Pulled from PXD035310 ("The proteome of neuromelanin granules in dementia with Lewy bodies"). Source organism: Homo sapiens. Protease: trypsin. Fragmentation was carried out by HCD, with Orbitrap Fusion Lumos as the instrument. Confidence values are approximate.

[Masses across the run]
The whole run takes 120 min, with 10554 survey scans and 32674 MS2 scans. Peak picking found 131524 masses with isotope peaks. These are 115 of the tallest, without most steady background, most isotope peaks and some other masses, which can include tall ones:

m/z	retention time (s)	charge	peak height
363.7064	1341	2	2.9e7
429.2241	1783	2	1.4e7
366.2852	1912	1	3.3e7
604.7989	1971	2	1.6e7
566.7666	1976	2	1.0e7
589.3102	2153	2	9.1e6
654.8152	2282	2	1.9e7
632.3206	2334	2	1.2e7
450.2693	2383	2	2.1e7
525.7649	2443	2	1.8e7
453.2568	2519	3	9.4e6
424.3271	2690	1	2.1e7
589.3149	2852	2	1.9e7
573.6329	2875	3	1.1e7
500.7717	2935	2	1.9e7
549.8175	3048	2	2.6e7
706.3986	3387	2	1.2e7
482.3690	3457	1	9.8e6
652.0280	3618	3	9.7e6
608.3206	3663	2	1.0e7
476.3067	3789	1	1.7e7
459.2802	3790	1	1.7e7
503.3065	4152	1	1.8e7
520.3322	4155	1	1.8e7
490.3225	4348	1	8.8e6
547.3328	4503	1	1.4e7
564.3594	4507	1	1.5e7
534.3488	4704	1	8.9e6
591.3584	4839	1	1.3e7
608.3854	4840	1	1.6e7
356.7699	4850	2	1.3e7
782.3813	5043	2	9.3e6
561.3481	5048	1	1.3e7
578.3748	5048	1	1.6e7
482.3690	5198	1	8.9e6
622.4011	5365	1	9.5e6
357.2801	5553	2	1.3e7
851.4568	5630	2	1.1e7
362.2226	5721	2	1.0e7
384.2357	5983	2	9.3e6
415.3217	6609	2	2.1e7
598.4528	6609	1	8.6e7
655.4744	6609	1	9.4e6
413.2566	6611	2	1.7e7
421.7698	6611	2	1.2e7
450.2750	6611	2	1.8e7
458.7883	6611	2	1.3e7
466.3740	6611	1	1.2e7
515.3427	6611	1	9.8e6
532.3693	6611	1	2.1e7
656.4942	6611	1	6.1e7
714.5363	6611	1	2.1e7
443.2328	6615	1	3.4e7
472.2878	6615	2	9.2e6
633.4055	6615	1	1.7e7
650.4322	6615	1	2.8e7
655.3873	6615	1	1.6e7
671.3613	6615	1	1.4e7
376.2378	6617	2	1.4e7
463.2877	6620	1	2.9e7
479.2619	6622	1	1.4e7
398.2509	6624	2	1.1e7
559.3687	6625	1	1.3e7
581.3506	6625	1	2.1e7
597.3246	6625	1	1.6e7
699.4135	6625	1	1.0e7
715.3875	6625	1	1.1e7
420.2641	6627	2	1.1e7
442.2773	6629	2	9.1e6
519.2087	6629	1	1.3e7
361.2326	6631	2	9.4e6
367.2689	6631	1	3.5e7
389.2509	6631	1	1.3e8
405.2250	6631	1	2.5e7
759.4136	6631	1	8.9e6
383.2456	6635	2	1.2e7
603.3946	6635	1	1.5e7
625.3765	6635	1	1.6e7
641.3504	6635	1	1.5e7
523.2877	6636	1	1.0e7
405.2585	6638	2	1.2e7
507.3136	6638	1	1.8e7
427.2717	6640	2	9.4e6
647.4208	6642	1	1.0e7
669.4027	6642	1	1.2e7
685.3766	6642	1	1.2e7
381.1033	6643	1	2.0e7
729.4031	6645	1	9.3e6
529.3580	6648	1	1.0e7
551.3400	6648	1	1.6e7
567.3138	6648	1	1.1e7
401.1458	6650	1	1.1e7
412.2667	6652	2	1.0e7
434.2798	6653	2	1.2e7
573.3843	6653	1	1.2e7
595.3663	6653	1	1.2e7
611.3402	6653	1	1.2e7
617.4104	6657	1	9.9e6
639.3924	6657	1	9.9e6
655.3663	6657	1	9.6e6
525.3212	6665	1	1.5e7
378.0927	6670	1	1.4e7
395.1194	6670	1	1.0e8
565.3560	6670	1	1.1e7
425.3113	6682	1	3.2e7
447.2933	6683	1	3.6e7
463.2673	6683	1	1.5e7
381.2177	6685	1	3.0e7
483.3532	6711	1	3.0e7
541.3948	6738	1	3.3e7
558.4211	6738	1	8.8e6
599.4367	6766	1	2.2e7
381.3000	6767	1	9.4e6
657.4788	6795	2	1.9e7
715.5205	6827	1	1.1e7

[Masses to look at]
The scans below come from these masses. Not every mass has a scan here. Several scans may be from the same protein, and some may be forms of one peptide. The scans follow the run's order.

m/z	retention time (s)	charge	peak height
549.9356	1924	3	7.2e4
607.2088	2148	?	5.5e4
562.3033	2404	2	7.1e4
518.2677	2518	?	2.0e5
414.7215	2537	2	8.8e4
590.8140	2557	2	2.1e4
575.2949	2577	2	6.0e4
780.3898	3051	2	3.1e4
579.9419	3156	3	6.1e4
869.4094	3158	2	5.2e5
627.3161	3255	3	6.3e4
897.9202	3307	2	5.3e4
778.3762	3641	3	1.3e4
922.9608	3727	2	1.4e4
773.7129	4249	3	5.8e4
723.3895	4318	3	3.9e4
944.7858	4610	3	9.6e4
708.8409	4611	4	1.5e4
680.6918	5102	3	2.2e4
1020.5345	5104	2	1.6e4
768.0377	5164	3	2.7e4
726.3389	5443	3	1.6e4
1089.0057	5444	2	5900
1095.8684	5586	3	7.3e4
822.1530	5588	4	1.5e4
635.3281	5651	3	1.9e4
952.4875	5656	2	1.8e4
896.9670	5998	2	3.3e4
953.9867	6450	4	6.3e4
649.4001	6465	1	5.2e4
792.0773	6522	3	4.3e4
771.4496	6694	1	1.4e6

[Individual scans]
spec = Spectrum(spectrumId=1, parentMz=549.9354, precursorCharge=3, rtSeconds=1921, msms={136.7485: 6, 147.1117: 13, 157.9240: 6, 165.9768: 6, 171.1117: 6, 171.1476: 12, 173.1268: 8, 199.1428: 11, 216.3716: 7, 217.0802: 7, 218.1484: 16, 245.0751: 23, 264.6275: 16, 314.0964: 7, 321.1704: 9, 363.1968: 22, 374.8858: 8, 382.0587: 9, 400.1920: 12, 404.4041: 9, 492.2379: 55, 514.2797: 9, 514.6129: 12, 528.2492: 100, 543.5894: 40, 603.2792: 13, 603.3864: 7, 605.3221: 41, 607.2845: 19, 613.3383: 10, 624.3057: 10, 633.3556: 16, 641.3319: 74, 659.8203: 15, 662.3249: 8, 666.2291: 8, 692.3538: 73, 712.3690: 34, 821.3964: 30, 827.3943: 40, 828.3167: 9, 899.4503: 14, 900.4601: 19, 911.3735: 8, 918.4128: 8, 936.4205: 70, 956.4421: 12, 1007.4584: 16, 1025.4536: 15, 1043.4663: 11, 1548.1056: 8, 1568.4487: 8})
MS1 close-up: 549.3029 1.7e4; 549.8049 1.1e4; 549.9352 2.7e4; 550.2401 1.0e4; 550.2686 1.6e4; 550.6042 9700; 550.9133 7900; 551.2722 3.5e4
Suggested sequence: [Carbamidomethyl]-RADQLADESLESTR
ID confidence: 0.50
Other contenders: RAD[Carbamidomethyl]QLADESLESTR (0.15)
The site of the modification is ambiguous.
Protein: Synaptosomal-associated protein 25 (SNAP25, P60880), if the peptide is right
Annotation for the first candidate: 217.0802: int ES; 245.0751: int DE; 264.6275: b4++; 321.1704: b5++; 363.1968: y3+; 400.1920: b3+; 492.2379: y4+; 528.2492: b4+; 605.3221: y5+; 613.3383: a5+; 624.3057: b5-NH3+; 641.3319: b5+; 692.3538: y6+; 712.3690: b6+; 821.3964: y7+; 827.3943: b7+; 918.4128: y8-H2O+; 936.4205: y8+; 956.4421: b8+; 1007.4584: y9+; 1025.4536: b9-H2O+; 1043.4663: b9+

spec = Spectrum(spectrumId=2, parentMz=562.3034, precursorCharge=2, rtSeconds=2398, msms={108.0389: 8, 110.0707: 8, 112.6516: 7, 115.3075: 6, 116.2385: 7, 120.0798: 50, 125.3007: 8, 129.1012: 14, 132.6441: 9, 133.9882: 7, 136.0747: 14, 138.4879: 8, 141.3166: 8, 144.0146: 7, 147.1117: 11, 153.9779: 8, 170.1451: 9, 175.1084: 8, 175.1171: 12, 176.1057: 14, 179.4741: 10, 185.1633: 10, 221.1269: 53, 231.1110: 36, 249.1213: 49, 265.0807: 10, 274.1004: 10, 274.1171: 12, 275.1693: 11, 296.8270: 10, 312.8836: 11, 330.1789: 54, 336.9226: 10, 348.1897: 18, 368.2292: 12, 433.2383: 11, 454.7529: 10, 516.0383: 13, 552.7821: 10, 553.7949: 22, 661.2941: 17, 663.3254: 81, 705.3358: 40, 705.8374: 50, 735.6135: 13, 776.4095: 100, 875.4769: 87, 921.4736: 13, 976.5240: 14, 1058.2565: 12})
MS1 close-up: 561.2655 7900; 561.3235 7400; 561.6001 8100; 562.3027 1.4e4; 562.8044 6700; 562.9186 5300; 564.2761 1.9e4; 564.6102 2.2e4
Suggested sequence: unidentified

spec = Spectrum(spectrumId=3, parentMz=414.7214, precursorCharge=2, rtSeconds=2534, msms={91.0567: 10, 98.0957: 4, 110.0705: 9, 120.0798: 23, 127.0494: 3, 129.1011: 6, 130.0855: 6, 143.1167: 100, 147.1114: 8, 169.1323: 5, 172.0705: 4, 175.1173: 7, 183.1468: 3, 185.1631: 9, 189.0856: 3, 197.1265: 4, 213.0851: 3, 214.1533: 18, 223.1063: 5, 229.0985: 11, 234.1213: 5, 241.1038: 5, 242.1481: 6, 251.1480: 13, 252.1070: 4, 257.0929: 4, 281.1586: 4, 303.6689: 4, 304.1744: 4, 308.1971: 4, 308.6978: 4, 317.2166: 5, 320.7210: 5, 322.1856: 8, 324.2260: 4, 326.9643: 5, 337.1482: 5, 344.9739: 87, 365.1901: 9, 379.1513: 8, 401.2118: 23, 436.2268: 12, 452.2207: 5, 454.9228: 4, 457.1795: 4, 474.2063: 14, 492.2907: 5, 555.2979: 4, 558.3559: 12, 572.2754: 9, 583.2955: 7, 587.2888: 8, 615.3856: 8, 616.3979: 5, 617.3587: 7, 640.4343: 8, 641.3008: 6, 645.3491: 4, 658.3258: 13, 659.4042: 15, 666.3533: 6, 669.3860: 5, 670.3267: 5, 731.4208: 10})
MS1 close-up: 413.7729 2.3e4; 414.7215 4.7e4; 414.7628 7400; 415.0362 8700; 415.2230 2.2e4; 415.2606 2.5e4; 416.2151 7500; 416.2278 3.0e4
Suggested sequence: [Carbamidomethyl]-LALHNFG
ID confidence: 0.70
Protein: Nuclear transport factor 2 (NUTF2, P61970), if the peptide is right
Annotation: 110.0705: imm H; 120.0798: imm F; 143.1167: a1+; 214.1533: a2+; 223.1063: y2+; 242.1481: b2+; 303.6689: b5++; 322.1856: int ALH; 337.1482: y3+; 365.1901: int LHN; 436.2268: int ALHN; 457.1795: y4-NH3+; 474.2063: y4+; 492.2907: b4+; 587.2888: y5+; 641.3008: y6-NH3+; 658.3258: y6+

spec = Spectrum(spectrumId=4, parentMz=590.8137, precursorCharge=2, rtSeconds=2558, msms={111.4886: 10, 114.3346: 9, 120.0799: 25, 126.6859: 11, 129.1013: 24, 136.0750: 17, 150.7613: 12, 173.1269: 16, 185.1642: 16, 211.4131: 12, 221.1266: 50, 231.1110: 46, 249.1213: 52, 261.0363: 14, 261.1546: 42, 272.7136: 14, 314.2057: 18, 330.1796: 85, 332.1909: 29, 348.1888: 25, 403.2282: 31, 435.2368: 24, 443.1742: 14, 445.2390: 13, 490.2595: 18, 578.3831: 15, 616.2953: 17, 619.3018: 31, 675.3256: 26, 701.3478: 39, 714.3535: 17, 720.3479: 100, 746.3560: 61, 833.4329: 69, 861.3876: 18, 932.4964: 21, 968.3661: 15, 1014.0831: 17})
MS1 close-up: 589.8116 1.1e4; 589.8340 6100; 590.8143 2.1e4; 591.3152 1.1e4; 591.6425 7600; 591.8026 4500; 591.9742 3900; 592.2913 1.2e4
Suggested sequence: FTVLTESAAKN
ID confidence: 0.99
Protein: Neurofilament light polypeptide (NEFL, P07196)
Annotation: 120.0799: imm F; 221.1266: a2+; 231.1110: b2-H2O+; 249.1213: b2+; 261.1546: y2+; 314.2057: int TVL; 330.1796: b3-H2O+; 332.1909: y3+; 348.1888: b3+; 403.2282: y4+; 490.2595: y5+; 619.3018: y6+; 720.3479: y7+; 833.4329: y8+; 932.4964: y9+

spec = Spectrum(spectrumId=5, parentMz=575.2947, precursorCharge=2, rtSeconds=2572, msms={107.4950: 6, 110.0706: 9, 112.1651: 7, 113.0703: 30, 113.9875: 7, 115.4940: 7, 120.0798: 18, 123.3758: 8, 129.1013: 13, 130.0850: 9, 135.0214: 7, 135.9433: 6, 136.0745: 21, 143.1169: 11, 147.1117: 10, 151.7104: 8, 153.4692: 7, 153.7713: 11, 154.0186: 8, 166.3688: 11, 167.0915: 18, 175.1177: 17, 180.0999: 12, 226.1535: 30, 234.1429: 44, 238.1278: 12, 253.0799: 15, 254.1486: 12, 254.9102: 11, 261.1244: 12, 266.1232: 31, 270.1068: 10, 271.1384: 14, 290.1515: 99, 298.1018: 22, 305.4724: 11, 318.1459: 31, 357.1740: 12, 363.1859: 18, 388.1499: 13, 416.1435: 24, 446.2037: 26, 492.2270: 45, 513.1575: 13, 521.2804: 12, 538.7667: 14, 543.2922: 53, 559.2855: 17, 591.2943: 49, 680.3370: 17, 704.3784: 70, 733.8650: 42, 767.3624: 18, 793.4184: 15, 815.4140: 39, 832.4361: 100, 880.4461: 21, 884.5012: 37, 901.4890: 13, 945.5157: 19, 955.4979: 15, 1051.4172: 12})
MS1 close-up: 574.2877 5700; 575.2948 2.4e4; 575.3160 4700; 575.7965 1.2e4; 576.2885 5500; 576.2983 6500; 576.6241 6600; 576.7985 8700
Suggested sequence: [Carbamidomethyl]-M[Oxidation]LQLVEESK
ID confidence: 0.90
Protein: Synaptosomal-associated protein 25 (SNAP25, P60880)
Annotation: 129.1013: y1-H2O+; 130.0850: y1-NH3+; 147.1117: y1+; 234.1429: y2+; 254.1486: b2-CH4SO+; 290.1515: a2+; 318.1459: b2+; 363.1859: y3+; 446.2037: b3+; 492.2270: y4+; 543.2922: p-CH4SO++; 559.2855: b4+; 591.2943: y5+; 704.3784: y6+; 815.4140: y7-NH3+; 832.4361: y7+; 945.5157: y8+

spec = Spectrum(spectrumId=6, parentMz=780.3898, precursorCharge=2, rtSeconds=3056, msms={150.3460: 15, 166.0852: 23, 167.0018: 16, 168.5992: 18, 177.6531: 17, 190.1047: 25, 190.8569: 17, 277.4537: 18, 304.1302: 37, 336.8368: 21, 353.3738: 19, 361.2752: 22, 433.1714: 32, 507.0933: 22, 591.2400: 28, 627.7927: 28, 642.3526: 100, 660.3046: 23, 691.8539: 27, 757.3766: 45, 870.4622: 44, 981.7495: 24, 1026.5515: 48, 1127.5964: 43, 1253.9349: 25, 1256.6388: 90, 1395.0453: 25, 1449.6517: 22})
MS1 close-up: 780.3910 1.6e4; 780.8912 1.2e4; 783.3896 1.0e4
Suggested sequence: [Carbamidomethyl]-VM[Oxidation]ETGVIDPEIQR
ID confidence: 0.90
Protein: Contactin-associated protein 1 (CNTNAP1, P78357)
Annotation: 304.1302: b2+; 433.1714: b3+; 591.2400: b5+; 642.3526: y5+; 757.3766: y6+; 870.4622: y7+; 1026.5515: y9+; 1127.5964: y10+; 1256.6388: y11+

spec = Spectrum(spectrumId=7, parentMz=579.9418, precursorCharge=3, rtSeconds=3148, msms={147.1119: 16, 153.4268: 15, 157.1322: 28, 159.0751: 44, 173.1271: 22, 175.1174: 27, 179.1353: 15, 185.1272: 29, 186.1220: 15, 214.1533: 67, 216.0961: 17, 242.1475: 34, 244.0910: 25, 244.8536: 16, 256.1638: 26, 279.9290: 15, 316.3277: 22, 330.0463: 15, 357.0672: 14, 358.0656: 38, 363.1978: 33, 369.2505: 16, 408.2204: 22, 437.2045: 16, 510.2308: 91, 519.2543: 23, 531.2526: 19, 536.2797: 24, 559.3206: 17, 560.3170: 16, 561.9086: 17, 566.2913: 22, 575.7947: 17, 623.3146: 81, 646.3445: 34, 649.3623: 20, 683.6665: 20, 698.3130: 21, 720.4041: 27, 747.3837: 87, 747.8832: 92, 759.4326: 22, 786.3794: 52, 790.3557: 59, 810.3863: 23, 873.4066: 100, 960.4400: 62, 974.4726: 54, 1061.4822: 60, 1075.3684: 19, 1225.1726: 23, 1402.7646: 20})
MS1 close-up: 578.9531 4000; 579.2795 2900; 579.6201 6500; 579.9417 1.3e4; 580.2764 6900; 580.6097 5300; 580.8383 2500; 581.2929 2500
Suggested sequence: SAYGGLQTSSYLM[Oxidation]STR
ID confidence: 0.99
Protein: Neurofilament light polypeptide (NEFL, P07196)
Annotation: 159.0751: b2+; 175.1174: y1+; 363.1978: y3+; 437.2045: y7++; 510.2308: y4+; 531.2526: y9++; 559.3206: y5-CH4SO+; 623.3146: y5+; 786.3794: y6+; 873.4066: y7+; 960.4400: y8+; 1061.4822: y9+

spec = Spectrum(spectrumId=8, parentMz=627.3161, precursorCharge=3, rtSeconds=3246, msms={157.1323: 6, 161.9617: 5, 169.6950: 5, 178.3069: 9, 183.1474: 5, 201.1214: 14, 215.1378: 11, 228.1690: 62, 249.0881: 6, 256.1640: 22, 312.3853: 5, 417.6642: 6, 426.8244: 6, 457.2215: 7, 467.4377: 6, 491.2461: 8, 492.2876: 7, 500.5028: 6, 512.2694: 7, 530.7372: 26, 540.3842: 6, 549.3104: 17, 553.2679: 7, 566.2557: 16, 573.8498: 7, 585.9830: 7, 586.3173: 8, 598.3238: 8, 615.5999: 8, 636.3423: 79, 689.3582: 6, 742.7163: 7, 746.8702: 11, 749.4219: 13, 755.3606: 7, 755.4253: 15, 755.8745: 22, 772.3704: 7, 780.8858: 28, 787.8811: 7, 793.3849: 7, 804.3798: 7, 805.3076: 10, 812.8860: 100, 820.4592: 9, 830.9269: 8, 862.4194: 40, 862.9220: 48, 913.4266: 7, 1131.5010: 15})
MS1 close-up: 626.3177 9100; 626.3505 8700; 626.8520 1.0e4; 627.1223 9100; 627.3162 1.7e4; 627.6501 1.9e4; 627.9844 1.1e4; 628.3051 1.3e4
Suggested sequence: [Carbamidomethyl]-VVDEREQM[Oxidation]AISGGFIR
ID confidence: 0.65
Protein: Synaptosomal-associated protein 25 (SNAP25, P60880), if the peptide is right
Annotation: 201.1214: int IS; 228.1690: a2+; 256.1640: b2+; 457.2215: b7++; 492.2876: y4+; 530.7372: b8++; 549.3104: y5+; 566.2557: b9++; 636.3423: y6+; 749.4219: y7+; 780.8858: y14-CH4SO++; 804.3798: y14-NH3++; 812.8860: y14++; 820.4592: y8+; 862.4194: y15++; 862.9220: y15++ 13C; 913.4266: b7+; 1131.5010: b9+

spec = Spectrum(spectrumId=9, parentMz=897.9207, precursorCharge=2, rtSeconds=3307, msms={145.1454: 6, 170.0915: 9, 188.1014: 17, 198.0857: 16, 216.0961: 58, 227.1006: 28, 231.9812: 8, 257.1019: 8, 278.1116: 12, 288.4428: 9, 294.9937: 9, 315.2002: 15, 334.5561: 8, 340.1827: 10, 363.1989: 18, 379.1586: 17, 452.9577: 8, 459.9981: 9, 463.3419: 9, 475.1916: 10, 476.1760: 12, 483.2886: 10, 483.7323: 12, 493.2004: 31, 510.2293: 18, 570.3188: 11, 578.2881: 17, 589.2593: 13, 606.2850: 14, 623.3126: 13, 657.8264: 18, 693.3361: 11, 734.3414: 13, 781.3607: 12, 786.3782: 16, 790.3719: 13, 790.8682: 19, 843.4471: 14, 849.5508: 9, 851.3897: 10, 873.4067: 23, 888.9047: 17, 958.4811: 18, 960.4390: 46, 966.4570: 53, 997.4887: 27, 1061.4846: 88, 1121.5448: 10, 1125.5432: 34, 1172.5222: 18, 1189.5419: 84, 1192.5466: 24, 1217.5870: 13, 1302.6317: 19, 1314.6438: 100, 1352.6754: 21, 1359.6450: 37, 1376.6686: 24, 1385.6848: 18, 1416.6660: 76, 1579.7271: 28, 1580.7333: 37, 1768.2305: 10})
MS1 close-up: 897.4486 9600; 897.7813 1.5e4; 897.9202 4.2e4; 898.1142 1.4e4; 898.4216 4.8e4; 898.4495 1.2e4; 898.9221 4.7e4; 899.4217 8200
Against scan 7, the neutral mass is about 57.02 Da heavier. The peaks in common include scan 7's y3+, y4+, y5+, y6+, y7+, y8+ and y9+. Moved by the same mass: scan 7's b2+ to 216.0961.
Suggested sequence: [Carbamidomethyl]-SAYGGLQTSSYLM[Oxidation]STR
ID confidence: 0.65
Protein: Neurofilament light polypeptide (NEFL, P07196), if the peptide is right
Annotation: 188.1014: a2+; 198.0857: b2-H2O+; 216.0961: b2+; 278.1116: int YGG; 363.1989: y3+; 379.1586: b3+; 475.1916: b5-H2O+; 493.2004: b5+; 510.2293: y4+; 578.2881: a6+; 606.2850: b6+; 623.3126: y5+; 734.3414: b7+; 781.3607: y14-H2O++; 786.3782: y6+; 790.3719: y14++; 790.8682: y14++ 13C; 873.4067: y7+; 888.9047: p-H2O++; 960.4390: y8+; 997.4887: y9-CH4SO+; 1061.4846: y9+; 1125.5432: y10-CH4SO+; 1172.5222: b11+; 1189.5419: y10+; 1302.6317: y11+; 1352.6754: y13-CH4SO+; 1359.6450: y12+; 1416.6660: y13+; 1579.7271: y14+; 1580.7333: y14+ 13C

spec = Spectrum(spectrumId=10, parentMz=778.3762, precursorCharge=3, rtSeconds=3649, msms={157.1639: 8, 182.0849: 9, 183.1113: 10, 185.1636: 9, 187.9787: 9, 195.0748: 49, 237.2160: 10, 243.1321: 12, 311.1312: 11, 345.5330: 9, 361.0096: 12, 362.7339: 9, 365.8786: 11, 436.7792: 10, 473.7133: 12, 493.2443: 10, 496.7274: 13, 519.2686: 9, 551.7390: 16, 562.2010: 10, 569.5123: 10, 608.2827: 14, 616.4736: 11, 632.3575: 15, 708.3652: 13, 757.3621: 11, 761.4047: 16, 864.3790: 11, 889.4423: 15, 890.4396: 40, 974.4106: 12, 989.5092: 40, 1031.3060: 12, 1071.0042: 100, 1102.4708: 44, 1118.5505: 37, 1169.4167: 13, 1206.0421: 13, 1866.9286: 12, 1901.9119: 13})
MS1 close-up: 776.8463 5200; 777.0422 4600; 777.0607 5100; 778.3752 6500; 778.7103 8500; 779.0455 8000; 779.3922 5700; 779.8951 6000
Suggested sequence: YTSHVQEEQIEVEETIEAAK
ID confidence: 0.90
Protein: Neurofilament light polypeptide (NEFL, P07196)
Annotation: 551.7390: b9++; 608.2827: b10++; 632.3575: y6+; 761.4047: y7+; 890.4396: y8+; 974.4106: b8+; 989.5092: y9+; 1102.4708: b9+; 1118.5505: y10+

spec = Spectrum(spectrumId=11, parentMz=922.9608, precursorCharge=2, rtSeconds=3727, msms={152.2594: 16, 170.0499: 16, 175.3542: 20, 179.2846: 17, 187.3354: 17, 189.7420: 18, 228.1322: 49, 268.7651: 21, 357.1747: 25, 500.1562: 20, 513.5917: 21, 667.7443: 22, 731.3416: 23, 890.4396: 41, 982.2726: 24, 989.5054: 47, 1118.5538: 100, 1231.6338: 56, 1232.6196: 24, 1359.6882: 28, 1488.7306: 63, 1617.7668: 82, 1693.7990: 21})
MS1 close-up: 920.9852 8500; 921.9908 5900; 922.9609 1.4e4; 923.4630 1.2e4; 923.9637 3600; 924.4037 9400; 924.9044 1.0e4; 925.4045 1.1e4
Against scan 10, this peptide measures about 488.20 Da lighter. Recurring here: that scan's y8+, y9+ and y10+.
Suggested sequence: VQEEQIEVEETIEAAK
ID confidence: 0.90
Protein: Neurofilament light polypeptide (NEFL, P07196)
Annotation: 228.1322: b2+; 357.1747: b3+; 890.4396: y8+; 989.5054: y9+; 1118.5538: y10+; 1231.6338: y11+; 1359.6882: y12+; 1488.7306: y13+; 1617.7668: y14+

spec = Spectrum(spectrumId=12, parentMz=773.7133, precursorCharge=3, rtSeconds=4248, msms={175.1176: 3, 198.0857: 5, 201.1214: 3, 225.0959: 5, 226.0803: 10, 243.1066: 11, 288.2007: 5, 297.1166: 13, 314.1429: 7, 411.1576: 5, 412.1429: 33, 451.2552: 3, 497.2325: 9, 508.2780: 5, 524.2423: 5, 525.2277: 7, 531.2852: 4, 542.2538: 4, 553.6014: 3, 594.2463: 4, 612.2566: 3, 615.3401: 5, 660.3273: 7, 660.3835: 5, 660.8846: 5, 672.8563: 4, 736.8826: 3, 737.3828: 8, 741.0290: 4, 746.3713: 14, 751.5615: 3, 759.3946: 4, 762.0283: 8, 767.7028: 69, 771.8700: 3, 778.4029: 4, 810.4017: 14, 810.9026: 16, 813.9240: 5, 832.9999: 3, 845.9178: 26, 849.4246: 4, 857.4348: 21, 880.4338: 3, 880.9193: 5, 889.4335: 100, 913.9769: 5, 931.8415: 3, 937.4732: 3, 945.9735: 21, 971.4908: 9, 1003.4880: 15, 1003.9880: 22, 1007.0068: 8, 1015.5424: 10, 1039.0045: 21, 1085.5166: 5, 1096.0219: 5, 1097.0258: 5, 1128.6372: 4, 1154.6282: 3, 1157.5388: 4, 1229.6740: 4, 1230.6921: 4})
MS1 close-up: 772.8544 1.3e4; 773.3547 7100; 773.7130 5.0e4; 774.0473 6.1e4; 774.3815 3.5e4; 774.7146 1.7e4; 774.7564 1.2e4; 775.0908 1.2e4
Suggested sequence: QNADISAM[Oxidation]QDTINKLENELR
ID confidence: 0.99
Protein: Neurofilament light polypeptide (NEFL, P07196)
Annotation: 175.1176: y1+; 201.1214: int IS; 225.0959: b2-H2O+; 226.0803: b2-NH3+; 243.1066: b2+; 288.2007: y2+; 297.1166: b3-NH3+; 314.1429: b3+; 411.1576: b4-H2O+; 412.1429: b4-NH3+; 451.2552: y7++; 508.2780: y8++; 524.2423: b5-H2O+; 525.2277: b5-NH3+; 531.2852: y4+; 542.2538: b5+; 612.2566: b6-NH3+; 615.3401: y10++; 660.3273: y5+; 672.8563: y11++; 736.8826: y12++; 767.7028: p-H2O+++; 778.4029: y13-CH4SO++; 810.4017: y13++; 810.9026: y13++ 13C; 813.9240: y14-CH4SO++; 845.9178: y14++; 857.4348: y15-CH4SO++; 880.4338: y15-H2O++; 880.9193: y15-NH3++; 889.4335: y15++; 913.9769: y16-CH4SO++; 945.9735: y16++; 971.4908: y17-CH4SO++; 1003.4880: y17++; 1003.9880: y17++ 13C; 1007.0068: y18-CH4SO++; 1015.5424: y8+; 1039.0045: y18++; 1096.0219: y19++; 1128.6372: y9+; 1229.6740: y10+

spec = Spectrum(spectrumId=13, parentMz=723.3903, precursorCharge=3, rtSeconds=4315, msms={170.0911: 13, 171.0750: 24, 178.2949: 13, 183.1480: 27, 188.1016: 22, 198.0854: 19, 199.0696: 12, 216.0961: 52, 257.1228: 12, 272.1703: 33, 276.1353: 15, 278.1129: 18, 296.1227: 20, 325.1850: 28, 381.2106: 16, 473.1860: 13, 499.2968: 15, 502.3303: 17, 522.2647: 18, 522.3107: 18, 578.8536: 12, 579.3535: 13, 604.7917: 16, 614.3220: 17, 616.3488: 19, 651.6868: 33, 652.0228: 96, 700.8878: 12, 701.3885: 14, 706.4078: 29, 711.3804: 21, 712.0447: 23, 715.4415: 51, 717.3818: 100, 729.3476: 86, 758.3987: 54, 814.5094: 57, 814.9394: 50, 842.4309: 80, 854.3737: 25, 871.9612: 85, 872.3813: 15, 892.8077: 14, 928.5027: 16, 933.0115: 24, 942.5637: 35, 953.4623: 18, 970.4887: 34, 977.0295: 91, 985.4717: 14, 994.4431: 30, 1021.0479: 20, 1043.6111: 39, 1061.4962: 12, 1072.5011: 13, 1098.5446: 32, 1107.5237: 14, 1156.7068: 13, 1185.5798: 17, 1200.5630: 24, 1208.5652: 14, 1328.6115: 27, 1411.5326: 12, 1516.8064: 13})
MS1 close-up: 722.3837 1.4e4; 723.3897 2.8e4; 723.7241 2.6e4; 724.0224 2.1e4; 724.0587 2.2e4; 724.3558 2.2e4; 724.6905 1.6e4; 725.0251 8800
Suggested sequence: QSPINIDEDLTQVNVNLKK
ID confidence: 0.99
Protein: Receptor-type tyrosine-protein phosphatase zeta (PTPRZ1, P23471)
Annotation: 188.1016: a2+; 198.0854: b2-H2O+; 199.0696: b2-NH3+; 216.0961: b2+; 296.1227: b3-NH3+; 325.1850: int PIN; 473.1860: int IDED; 502.3303: y4+; 522.2647: b5-H2O+; 522.3107: y9++; 578.8536: y10++; 579.3535: y10++ 13C; 651.6868: y17+++; 700.8878: y12++; 701.3885: y12++ 13C; 715.4415: y6+; 717.3818: p-H2O+++; 758.3987: y13++; 814.5094: y7+; 814.9394: y14++; 871.9612: y15++; 928.5027: y16++; 942.5637: y8+; 977.0295: y17++; 994.4431: b9-H2O+; 1043.6111: y9+; 1107.5237: b10-H2O+; 1156.7068: y10+; 1208.5652: b11-H2O+

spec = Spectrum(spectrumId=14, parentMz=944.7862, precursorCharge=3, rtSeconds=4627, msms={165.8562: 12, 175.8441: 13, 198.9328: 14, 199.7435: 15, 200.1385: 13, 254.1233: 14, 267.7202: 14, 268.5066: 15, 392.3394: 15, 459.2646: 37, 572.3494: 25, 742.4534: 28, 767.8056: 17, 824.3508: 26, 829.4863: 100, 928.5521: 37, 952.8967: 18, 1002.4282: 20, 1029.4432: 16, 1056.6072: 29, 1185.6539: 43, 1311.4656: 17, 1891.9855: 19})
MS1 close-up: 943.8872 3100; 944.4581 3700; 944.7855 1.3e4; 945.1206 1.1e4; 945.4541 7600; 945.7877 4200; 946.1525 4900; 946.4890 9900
Suggested sequence: VTNDARENEM[Oxidation]DENLEQVSGIIGNLR
ID confidence: 0.90
Protein: Synaptosomal-associated protein 25 (SNAP25, P60880)
Annotation: 459.2646: y4+; 572.3494: y5+; 742.4534: y7+; 767.8056: b13++; 824.3508: b14++; 829.4863: y8+; 928.5521: y9+; 952.8967: b16++; 1002.4282: b17++; 1056.6072: y10+; 1185.6539: y11+

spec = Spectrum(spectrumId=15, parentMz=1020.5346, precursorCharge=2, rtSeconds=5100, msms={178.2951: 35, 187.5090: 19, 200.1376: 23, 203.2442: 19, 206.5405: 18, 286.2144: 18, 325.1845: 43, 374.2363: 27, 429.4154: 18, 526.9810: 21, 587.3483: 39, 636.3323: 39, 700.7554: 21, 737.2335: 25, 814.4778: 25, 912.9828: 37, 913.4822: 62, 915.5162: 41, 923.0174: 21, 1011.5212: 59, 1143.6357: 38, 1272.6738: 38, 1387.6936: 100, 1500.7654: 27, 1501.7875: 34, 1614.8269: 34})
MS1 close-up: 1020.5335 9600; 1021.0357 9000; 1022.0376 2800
Compared with scan 13, this peptide measures about 128.09 Da lighter. Moved by the same mass, divided by the ion's charge: that scan's y4+ to 374.2363 (y3+ here), y6+ to 587.3483 (y5+ here), y8+ to 814.4778 (y7+ here), y9+ to 915.5162 (y8+ here), y17++ to 912.9828 (y16++ here).
Suggested sequence: QSPINIDEDLTQVNVNLK
ID confidence: 0.99
Protein: Receptor-type tyrosine-protein phosphatase zeta (PTPRZ1, P23471)
Annotation: 325.1845: int PIN; 374.2363: y3+; 587.3483: y5+; 636.3323: b6-NH3+; 814.4778: y7+; 912.9828: y16++; 913.4822: y16++ 13C; 915.5162: y8+; 1011.5212: p-H2O++; 1143.6357: y10+; 1272.6738: y11+; 1387.6936: y12+; 1500.7654: y13+; 1614.8269: y14+

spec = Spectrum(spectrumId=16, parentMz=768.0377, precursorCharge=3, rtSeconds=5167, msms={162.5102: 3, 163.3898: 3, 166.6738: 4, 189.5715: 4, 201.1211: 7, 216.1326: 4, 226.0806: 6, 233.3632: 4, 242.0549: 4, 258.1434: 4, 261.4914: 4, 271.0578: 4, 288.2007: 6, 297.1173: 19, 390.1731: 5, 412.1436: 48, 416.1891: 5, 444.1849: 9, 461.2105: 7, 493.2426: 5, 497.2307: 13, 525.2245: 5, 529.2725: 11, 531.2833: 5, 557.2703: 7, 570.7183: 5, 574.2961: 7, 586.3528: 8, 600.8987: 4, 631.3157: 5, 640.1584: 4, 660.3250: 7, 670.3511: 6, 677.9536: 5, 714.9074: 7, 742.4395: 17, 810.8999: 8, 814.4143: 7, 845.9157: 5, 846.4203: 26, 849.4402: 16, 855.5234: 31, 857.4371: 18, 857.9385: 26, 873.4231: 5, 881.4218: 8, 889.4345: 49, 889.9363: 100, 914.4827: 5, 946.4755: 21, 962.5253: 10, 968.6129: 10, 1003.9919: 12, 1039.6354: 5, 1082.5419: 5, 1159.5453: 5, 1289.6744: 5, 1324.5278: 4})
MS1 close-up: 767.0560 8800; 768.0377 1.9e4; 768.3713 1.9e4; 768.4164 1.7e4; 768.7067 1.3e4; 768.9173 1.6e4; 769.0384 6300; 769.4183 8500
Against scan 12, this peptide measures about 17.03 Da lighter. Shared peaks include scan 12's y2+, y4+, y5+, y14++ and y15++. Shifted by that mass: that scan's b2+ to 226.0806, b3+ to 297.1173, b5+ to 525.2245.
Suggested sequence: [Gln->pyro-Glu]-QNADISAM[Oxidation]QDTINKLENELR
ID confidence: 0.90
Protein: Neurofilament light polypeptide (NEFL, P07196)
Annotation: 226.0806: b2+; 288.2007: y2+; 297.1173: b3+; 412.1436: b4+; 497.2307: a5+; 525.2245: b5+; 531.2833: y4+; 660.3250: y5+; 845.9157: y14++; 857.4371: y15-CH4SO++; 857.9385: y15-CH4SO++ 13C; 889.4345: y15++; 889.9363: y15++ 13C

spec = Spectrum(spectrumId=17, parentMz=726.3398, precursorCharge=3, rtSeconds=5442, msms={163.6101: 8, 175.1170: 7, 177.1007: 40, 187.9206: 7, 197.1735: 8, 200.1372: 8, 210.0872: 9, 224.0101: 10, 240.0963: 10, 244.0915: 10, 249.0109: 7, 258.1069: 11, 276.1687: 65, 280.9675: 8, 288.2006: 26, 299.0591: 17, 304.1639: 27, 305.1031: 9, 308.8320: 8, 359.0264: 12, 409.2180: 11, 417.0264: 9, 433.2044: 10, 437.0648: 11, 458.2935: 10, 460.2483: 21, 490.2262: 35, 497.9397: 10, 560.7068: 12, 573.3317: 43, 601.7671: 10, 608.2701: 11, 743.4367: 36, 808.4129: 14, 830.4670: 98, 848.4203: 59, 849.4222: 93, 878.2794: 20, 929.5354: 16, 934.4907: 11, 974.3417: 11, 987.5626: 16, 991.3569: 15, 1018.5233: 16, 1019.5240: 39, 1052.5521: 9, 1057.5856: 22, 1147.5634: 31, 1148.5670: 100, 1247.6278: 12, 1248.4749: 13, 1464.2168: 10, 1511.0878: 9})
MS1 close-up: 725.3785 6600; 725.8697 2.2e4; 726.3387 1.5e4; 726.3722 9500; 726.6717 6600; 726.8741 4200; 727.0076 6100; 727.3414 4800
Suggested sequence: ENEM[Oxidation]DENLEQVSGIIGN[Deamidated]LR
ID confidence: 0.98
Protein: Synaptosomal-associated protein 25 (SNAP25, P60880)
Annotation: 175.1170: y1+; 244.0915: b2+; 288.2006: y2+; 460.2483: y4+; 573.3317: y5+; 743.4367: y7+; 830.4670: y8+; 878.2794: b7+; 929.5354: y9+; 974.3417: b8-NH3+; 991.3569: b8+; 1057.5856: y10+

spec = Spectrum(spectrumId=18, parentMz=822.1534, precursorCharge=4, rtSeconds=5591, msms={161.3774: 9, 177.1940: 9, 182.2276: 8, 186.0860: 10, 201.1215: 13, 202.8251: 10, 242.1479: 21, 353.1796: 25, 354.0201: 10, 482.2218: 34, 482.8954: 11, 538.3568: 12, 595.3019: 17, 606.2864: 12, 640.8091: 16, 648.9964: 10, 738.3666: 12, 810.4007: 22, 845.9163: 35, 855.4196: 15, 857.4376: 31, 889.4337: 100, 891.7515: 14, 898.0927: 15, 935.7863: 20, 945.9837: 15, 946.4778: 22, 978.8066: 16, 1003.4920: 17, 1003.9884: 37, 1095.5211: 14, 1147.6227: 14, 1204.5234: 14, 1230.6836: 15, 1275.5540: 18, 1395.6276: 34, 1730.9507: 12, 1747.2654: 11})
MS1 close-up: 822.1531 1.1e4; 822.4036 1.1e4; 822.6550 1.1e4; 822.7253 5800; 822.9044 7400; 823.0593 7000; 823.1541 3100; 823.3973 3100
Relative to scan 16, this peptide measures about 983.49 Da heavier. Shared peaks include that scan's y14++ and y15++. Shifted by that mass: that scan's b4+ to 1395.6276 (b12+ here).
Suggested sequence: [Gln->pyro-Glu]-QLQELEDKQNADISAM[Oxidation]QDTINKLENELR
ID confidence: 0.90
Protein: Neurofilament light polypeptide (NEFL, P07196)
Annotation: 186.0860: int NA; 201.1215: int IS; 242.1479: int LQ; 353.1796: b3+; 482.2218: b4+; 595.3019: b5+; 640.8091: b11++; 810.4007: y13++; 845.9163: y14++; 857.4376: y15-CH4SO++; 889.4337: y15++; 945.9837: y16++; 946.4778: y16++ 13C; 1003.4920: y17++; 1003.9884: y17++ 13C; 1095.5211: b9+; 1395.6276: b12+

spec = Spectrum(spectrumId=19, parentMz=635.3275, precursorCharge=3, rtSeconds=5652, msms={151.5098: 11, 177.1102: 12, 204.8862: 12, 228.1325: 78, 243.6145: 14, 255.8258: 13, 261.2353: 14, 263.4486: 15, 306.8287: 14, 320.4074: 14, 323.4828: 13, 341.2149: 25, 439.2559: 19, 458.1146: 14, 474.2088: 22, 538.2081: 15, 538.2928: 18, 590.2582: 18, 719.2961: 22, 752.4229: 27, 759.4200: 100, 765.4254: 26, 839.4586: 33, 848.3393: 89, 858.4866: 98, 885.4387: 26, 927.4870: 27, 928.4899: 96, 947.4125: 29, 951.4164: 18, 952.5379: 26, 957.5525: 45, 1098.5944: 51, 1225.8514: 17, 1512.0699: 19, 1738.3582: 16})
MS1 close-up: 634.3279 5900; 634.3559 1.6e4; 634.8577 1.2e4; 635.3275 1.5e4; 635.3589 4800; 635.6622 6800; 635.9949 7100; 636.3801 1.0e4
Suggested sequence: [Carbamidomethyl]-M[Oxidation]SINAEEVVVGDLVEVK
ID confidence: 0.30
Protein: Sodium/potassium-transporting ATPase subunit alpha-1 (ATP1A1, P05023), if the peptide is right
Annotation: 538.2928: y15+++; 590.2582: b5+; 719.2961: b6+; 759.4200: y7+; 848.3393: b7+; 858.4866: y8+; 947.4125: b8+; 957.5525: y9+

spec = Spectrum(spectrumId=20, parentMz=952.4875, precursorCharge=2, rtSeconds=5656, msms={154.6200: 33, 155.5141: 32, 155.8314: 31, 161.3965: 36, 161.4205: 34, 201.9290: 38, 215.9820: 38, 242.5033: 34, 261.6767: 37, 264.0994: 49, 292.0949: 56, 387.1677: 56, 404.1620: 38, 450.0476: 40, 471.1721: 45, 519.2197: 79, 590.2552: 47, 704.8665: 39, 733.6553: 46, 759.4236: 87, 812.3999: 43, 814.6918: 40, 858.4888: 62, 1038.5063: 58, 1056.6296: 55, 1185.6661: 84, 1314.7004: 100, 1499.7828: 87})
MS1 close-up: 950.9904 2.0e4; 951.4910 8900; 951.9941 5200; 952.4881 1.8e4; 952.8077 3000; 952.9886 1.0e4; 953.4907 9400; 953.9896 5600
Suggested sequence: [Carbamidomethyl]-M[Oxidation]SINAEEVVVGDLVEVK
ID confidence: 0.70
Protein: Sodium/potassium-transporting ATPase subunit alpha-1 (ATP1A1, P05023), if the peptide is right
Annotation: 264.0994: a2+; 292.0949: b2+; 387.1677: b3-H2O+; 519.2197: b4+; 590.2552: b5+; 759.4236: y7+; 858.4888: y8+; 1056.6296: y10+; 1185.6661: y11+; 1314.7004: y12+; 1499.7828: y14+

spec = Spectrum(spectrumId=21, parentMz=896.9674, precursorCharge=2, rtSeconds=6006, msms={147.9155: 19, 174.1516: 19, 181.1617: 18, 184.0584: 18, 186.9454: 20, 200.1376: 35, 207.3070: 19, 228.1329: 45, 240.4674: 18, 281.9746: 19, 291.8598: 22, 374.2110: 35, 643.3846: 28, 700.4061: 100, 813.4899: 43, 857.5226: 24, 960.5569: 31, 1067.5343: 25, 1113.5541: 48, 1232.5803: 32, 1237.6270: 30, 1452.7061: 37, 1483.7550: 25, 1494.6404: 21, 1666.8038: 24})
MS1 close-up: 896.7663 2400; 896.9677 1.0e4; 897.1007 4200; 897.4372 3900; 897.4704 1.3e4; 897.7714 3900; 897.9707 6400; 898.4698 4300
Suggested sequence: LNLDTEM[Oxidation]FIGGLVGAAR
ID confidence: 0.90
Protein: Contactin-associated protein 1 (CNTNAP1, P78357)
Annotation: 200.1376: a2+; 228.1329: b2+; 374.2110: y4+; 643.3846: y7+; 700.4061: y8+; 813.4899: y9+; 960.5569: y10+; 1452.7061: y14+

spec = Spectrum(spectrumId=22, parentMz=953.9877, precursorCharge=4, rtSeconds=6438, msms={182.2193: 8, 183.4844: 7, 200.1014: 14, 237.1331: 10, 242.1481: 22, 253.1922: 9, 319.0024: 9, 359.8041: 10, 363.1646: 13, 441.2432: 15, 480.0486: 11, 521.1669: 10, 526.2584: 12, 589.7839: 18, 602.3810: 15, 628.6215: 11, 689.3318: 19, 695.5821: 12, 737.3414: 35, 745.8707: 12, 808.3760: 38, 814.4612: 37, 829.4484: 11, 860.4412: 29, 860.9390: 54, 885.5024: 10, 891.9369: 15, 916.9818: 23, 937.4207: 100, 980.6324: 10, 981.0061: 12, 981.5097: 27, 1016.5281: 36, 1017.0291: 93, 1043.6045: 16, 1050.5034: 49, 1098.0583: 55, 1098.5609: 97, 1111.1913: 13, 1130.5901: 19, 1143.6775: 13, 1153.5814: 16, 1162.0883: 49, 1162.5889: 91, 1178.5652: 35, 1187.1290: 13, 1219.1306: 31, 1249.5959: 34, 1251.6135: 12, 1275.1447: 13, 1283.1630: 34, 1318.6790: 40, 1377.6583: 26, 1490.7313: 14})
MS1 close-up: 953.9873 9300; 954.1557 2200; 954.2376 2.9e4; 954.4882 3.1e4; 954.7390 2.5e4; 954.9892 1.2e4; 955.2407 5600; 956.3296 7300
Suggested sequence: VHEEEIAELQAQIQYAQISVEM[Oxidation]DVTKPDLSAALK
ID confidence: 0.99
Protein: Neurofilament light polypeptide (NEFL, P07196)
Annotation: 200.1014: int QA; 237.1331: b2+; 242.1481: int LQ; 363.1646: int QYA; 441.2432: int LQAQ; 589.7839: b10++; 602.3810: y6+; 689.3318: b12++; 737.3414: b6+; 745.8707: b13++; 808.3760: b7+; 814.4612: y8+; 860.4412: y16++; 860.9390: y16++ 13C; 916.9818: y17++; 937.4207: b8+; 981.0061: y18++; 981.5097: y18++ 13C; 1016.5281: y19++; 1043.6045: y10+; 1050.5034: b9+; 1098.0583: y20++; 1098.5609: y20++ 13C; 1153.5814: y21-NH3++; 1162.0883: y21++; 1162.5889: y21++ 13C; 1178.5652: b10+; 1249.5959: b11+; 1377.6583: b12+; 1490.7313: b13+

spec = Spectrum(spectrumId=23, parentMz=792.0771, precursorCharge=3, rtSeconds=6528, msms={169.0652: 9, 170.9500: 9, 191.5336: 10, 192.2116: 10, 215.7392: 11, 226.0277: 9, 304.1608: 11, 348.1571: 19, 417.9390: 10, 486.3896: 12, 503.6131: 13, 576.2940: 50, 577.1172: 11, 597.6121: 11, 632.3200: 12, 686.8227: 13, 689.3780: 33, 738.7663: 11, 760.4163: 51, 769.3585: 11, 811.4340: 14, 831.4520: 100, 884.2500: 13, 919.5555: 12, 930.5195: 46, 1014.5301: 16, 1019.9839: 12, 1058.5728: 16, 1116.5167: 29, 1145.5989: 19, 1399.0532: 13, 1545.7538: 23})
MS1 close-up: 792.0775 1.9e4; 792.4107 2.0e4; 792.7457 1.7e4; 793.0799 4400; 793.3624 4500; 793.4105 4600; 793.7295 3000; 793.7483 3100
Suggested sequence: SLM[Oxidation]PSLENLDLSQVAAISNDLK
ID confidence: 0.90
Protein: Neurofilament light polypeptide (NEFL, P07196)
Annotation: 348.1571: b3+; 576.2940: y5+; 689.3780: y6+; 760.4163: y7+; 831.4520: y8+; 930.5195: y9+; 1058.5728: y10+; 1116.5167: b10+; 1145.5989: y11+

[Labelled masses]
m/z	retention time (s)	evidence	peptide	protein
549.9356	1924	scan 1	[Carbamidomethyl]-RADQLADESLESTR (uncertain)	SNAP25, if the peptide is right
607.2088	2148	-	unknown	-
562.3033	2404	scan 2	unknown	-
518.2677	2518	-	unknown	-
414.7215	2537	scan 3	[Carbamidomethyl]-LALHNFG (uncertain)	NUTF2, if the peptide is right
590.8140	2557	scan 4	FTVLTESAAKN	NEFL
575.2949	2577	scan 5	[Carbamidomethyl]-M[Oxidation]LQLVEESK	SNAP25
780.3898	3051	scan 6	[Carbamidomethyl]-VM[Oxidation]ETGVIDPEIQR	CNTNAP1
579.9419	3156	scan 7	SAYGGLQTSSYLM[Oxidation]STR	NEFL
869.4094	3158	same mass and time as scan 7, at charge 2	SAYGGLQTSSYLM[Oxidation]STR	NEFL
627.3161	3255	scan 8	[Carbamidomethyl]-VVDEREQM[Oxidation]AISGGFIR (uncertain)	SNAP25, if the peptide is right
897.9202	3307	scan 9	[Carbamidomethyl]-SAYGGLQTSSYLM[Oxidation]STR (uncertain)	NEFL, if the peptide is right
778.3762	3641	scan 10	YTSHVQEEQIEVEETIEAAK	NEFL
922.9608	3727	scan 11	VQEEQIEVEETIEAAK	NEFL
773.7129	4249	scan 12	QNADISAM[Oxidation]QDTINKLENELR	NEFL
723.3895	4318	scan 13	QSPINIDEDLTQVNVNLKK	PTPRZ1
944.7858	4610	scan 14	VTNDARENEM[Oxidation]DENLEQVSGIIGNLR	SNAP25
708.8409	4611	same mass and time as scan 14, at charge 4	VTNDARENEM[Oxidation]DENLEQVSGIIGNLR	SNAP25
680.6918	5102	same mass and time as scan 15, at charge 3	QSPINIDEDLTQVNVNLK	PTPRZ1
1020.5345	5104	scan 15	QSPINIDEDLTQVNVNLK	PTPRZ1
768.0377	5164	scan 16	[Gln->pyro-Glu]-QNADISAM[Oxidation]QDTINKLENELR	NEFL
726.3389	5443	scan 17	ENEM[Oxidation]DENLEQVSGIIGN[Deamidated]LR	SNAP25
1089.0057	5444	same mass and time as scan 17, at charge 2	ENEM[Oxidation]DENLEQVSGIIGN[Deamidated]LR	SNAP25
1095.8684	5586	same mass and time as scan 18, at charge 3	[Gln->pyro-Glu]-QLQELEDKQNADISAM[Oxidation]QDTINKLENELR	NEFL
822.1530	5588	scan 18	[Gln->pyro-Glu]-QLQELEDKQNADISAM[Oxidation]QDTINKLENELR	NEFL
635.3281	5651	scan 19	[Carbamidomethyl]-M[Oxidation]SINAEEVVVGDLVEVK (only a guess)	ATP1A1, if the peptide is right
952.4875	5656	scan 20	[Carbamidomethyl]-M[Oxidation]SINAEEVVVGDLVEVK (uncertain)	ATP1A1, if the peptide is right
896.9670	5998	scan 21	LNLDTEM[Oxidation]FIGGLVGAAR	CNTNAP1
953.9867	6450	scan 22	VHEEEIAELQAQIQYAQISVEM[Oxidation]DVTKPDLSAALK	NEFL
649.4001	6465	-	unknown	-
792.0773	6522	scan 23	SLM[Oxidation]PSLENLDLSQVAAISNDLK	NEFL
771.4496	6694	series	likely a PEG-type polymer or detergent, one of a series 44.026 Da apart in neutral mass	-

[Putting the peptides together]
- Scans 4, 7, 10, 11, 12, 16, 18, 22 and 23: 8 peptides of Neurofilament light polypeptide (NEFL, P07196). These scans cover residues 63-84, 226-259, 284-294, 332-359, 422-437 and 443-462 of its 543 residues. Scan 9 may belong here too.
- Scans 5, 14 and 17: 3 peptides of Synaptosomal-associated protein 25 (SNAP25, P60880). These scans cover residues 32-40 and 137-161 of its 206 residues. Scans 1 and 8 may belong here too.
- Scans 6 and 21: 2 peptides of Contactin-associated protein 1 (CNTNAP1, P78357). These scans cover residues 295-311 and 1188-1200 of its 1384 residues.
- Scans 13 and 15: 2 peptides of Receptor-type tyrosine-protein phosphatase zeta (PTPRZ1, P23471). These scans cover residues 61-79 of its 2315 residues.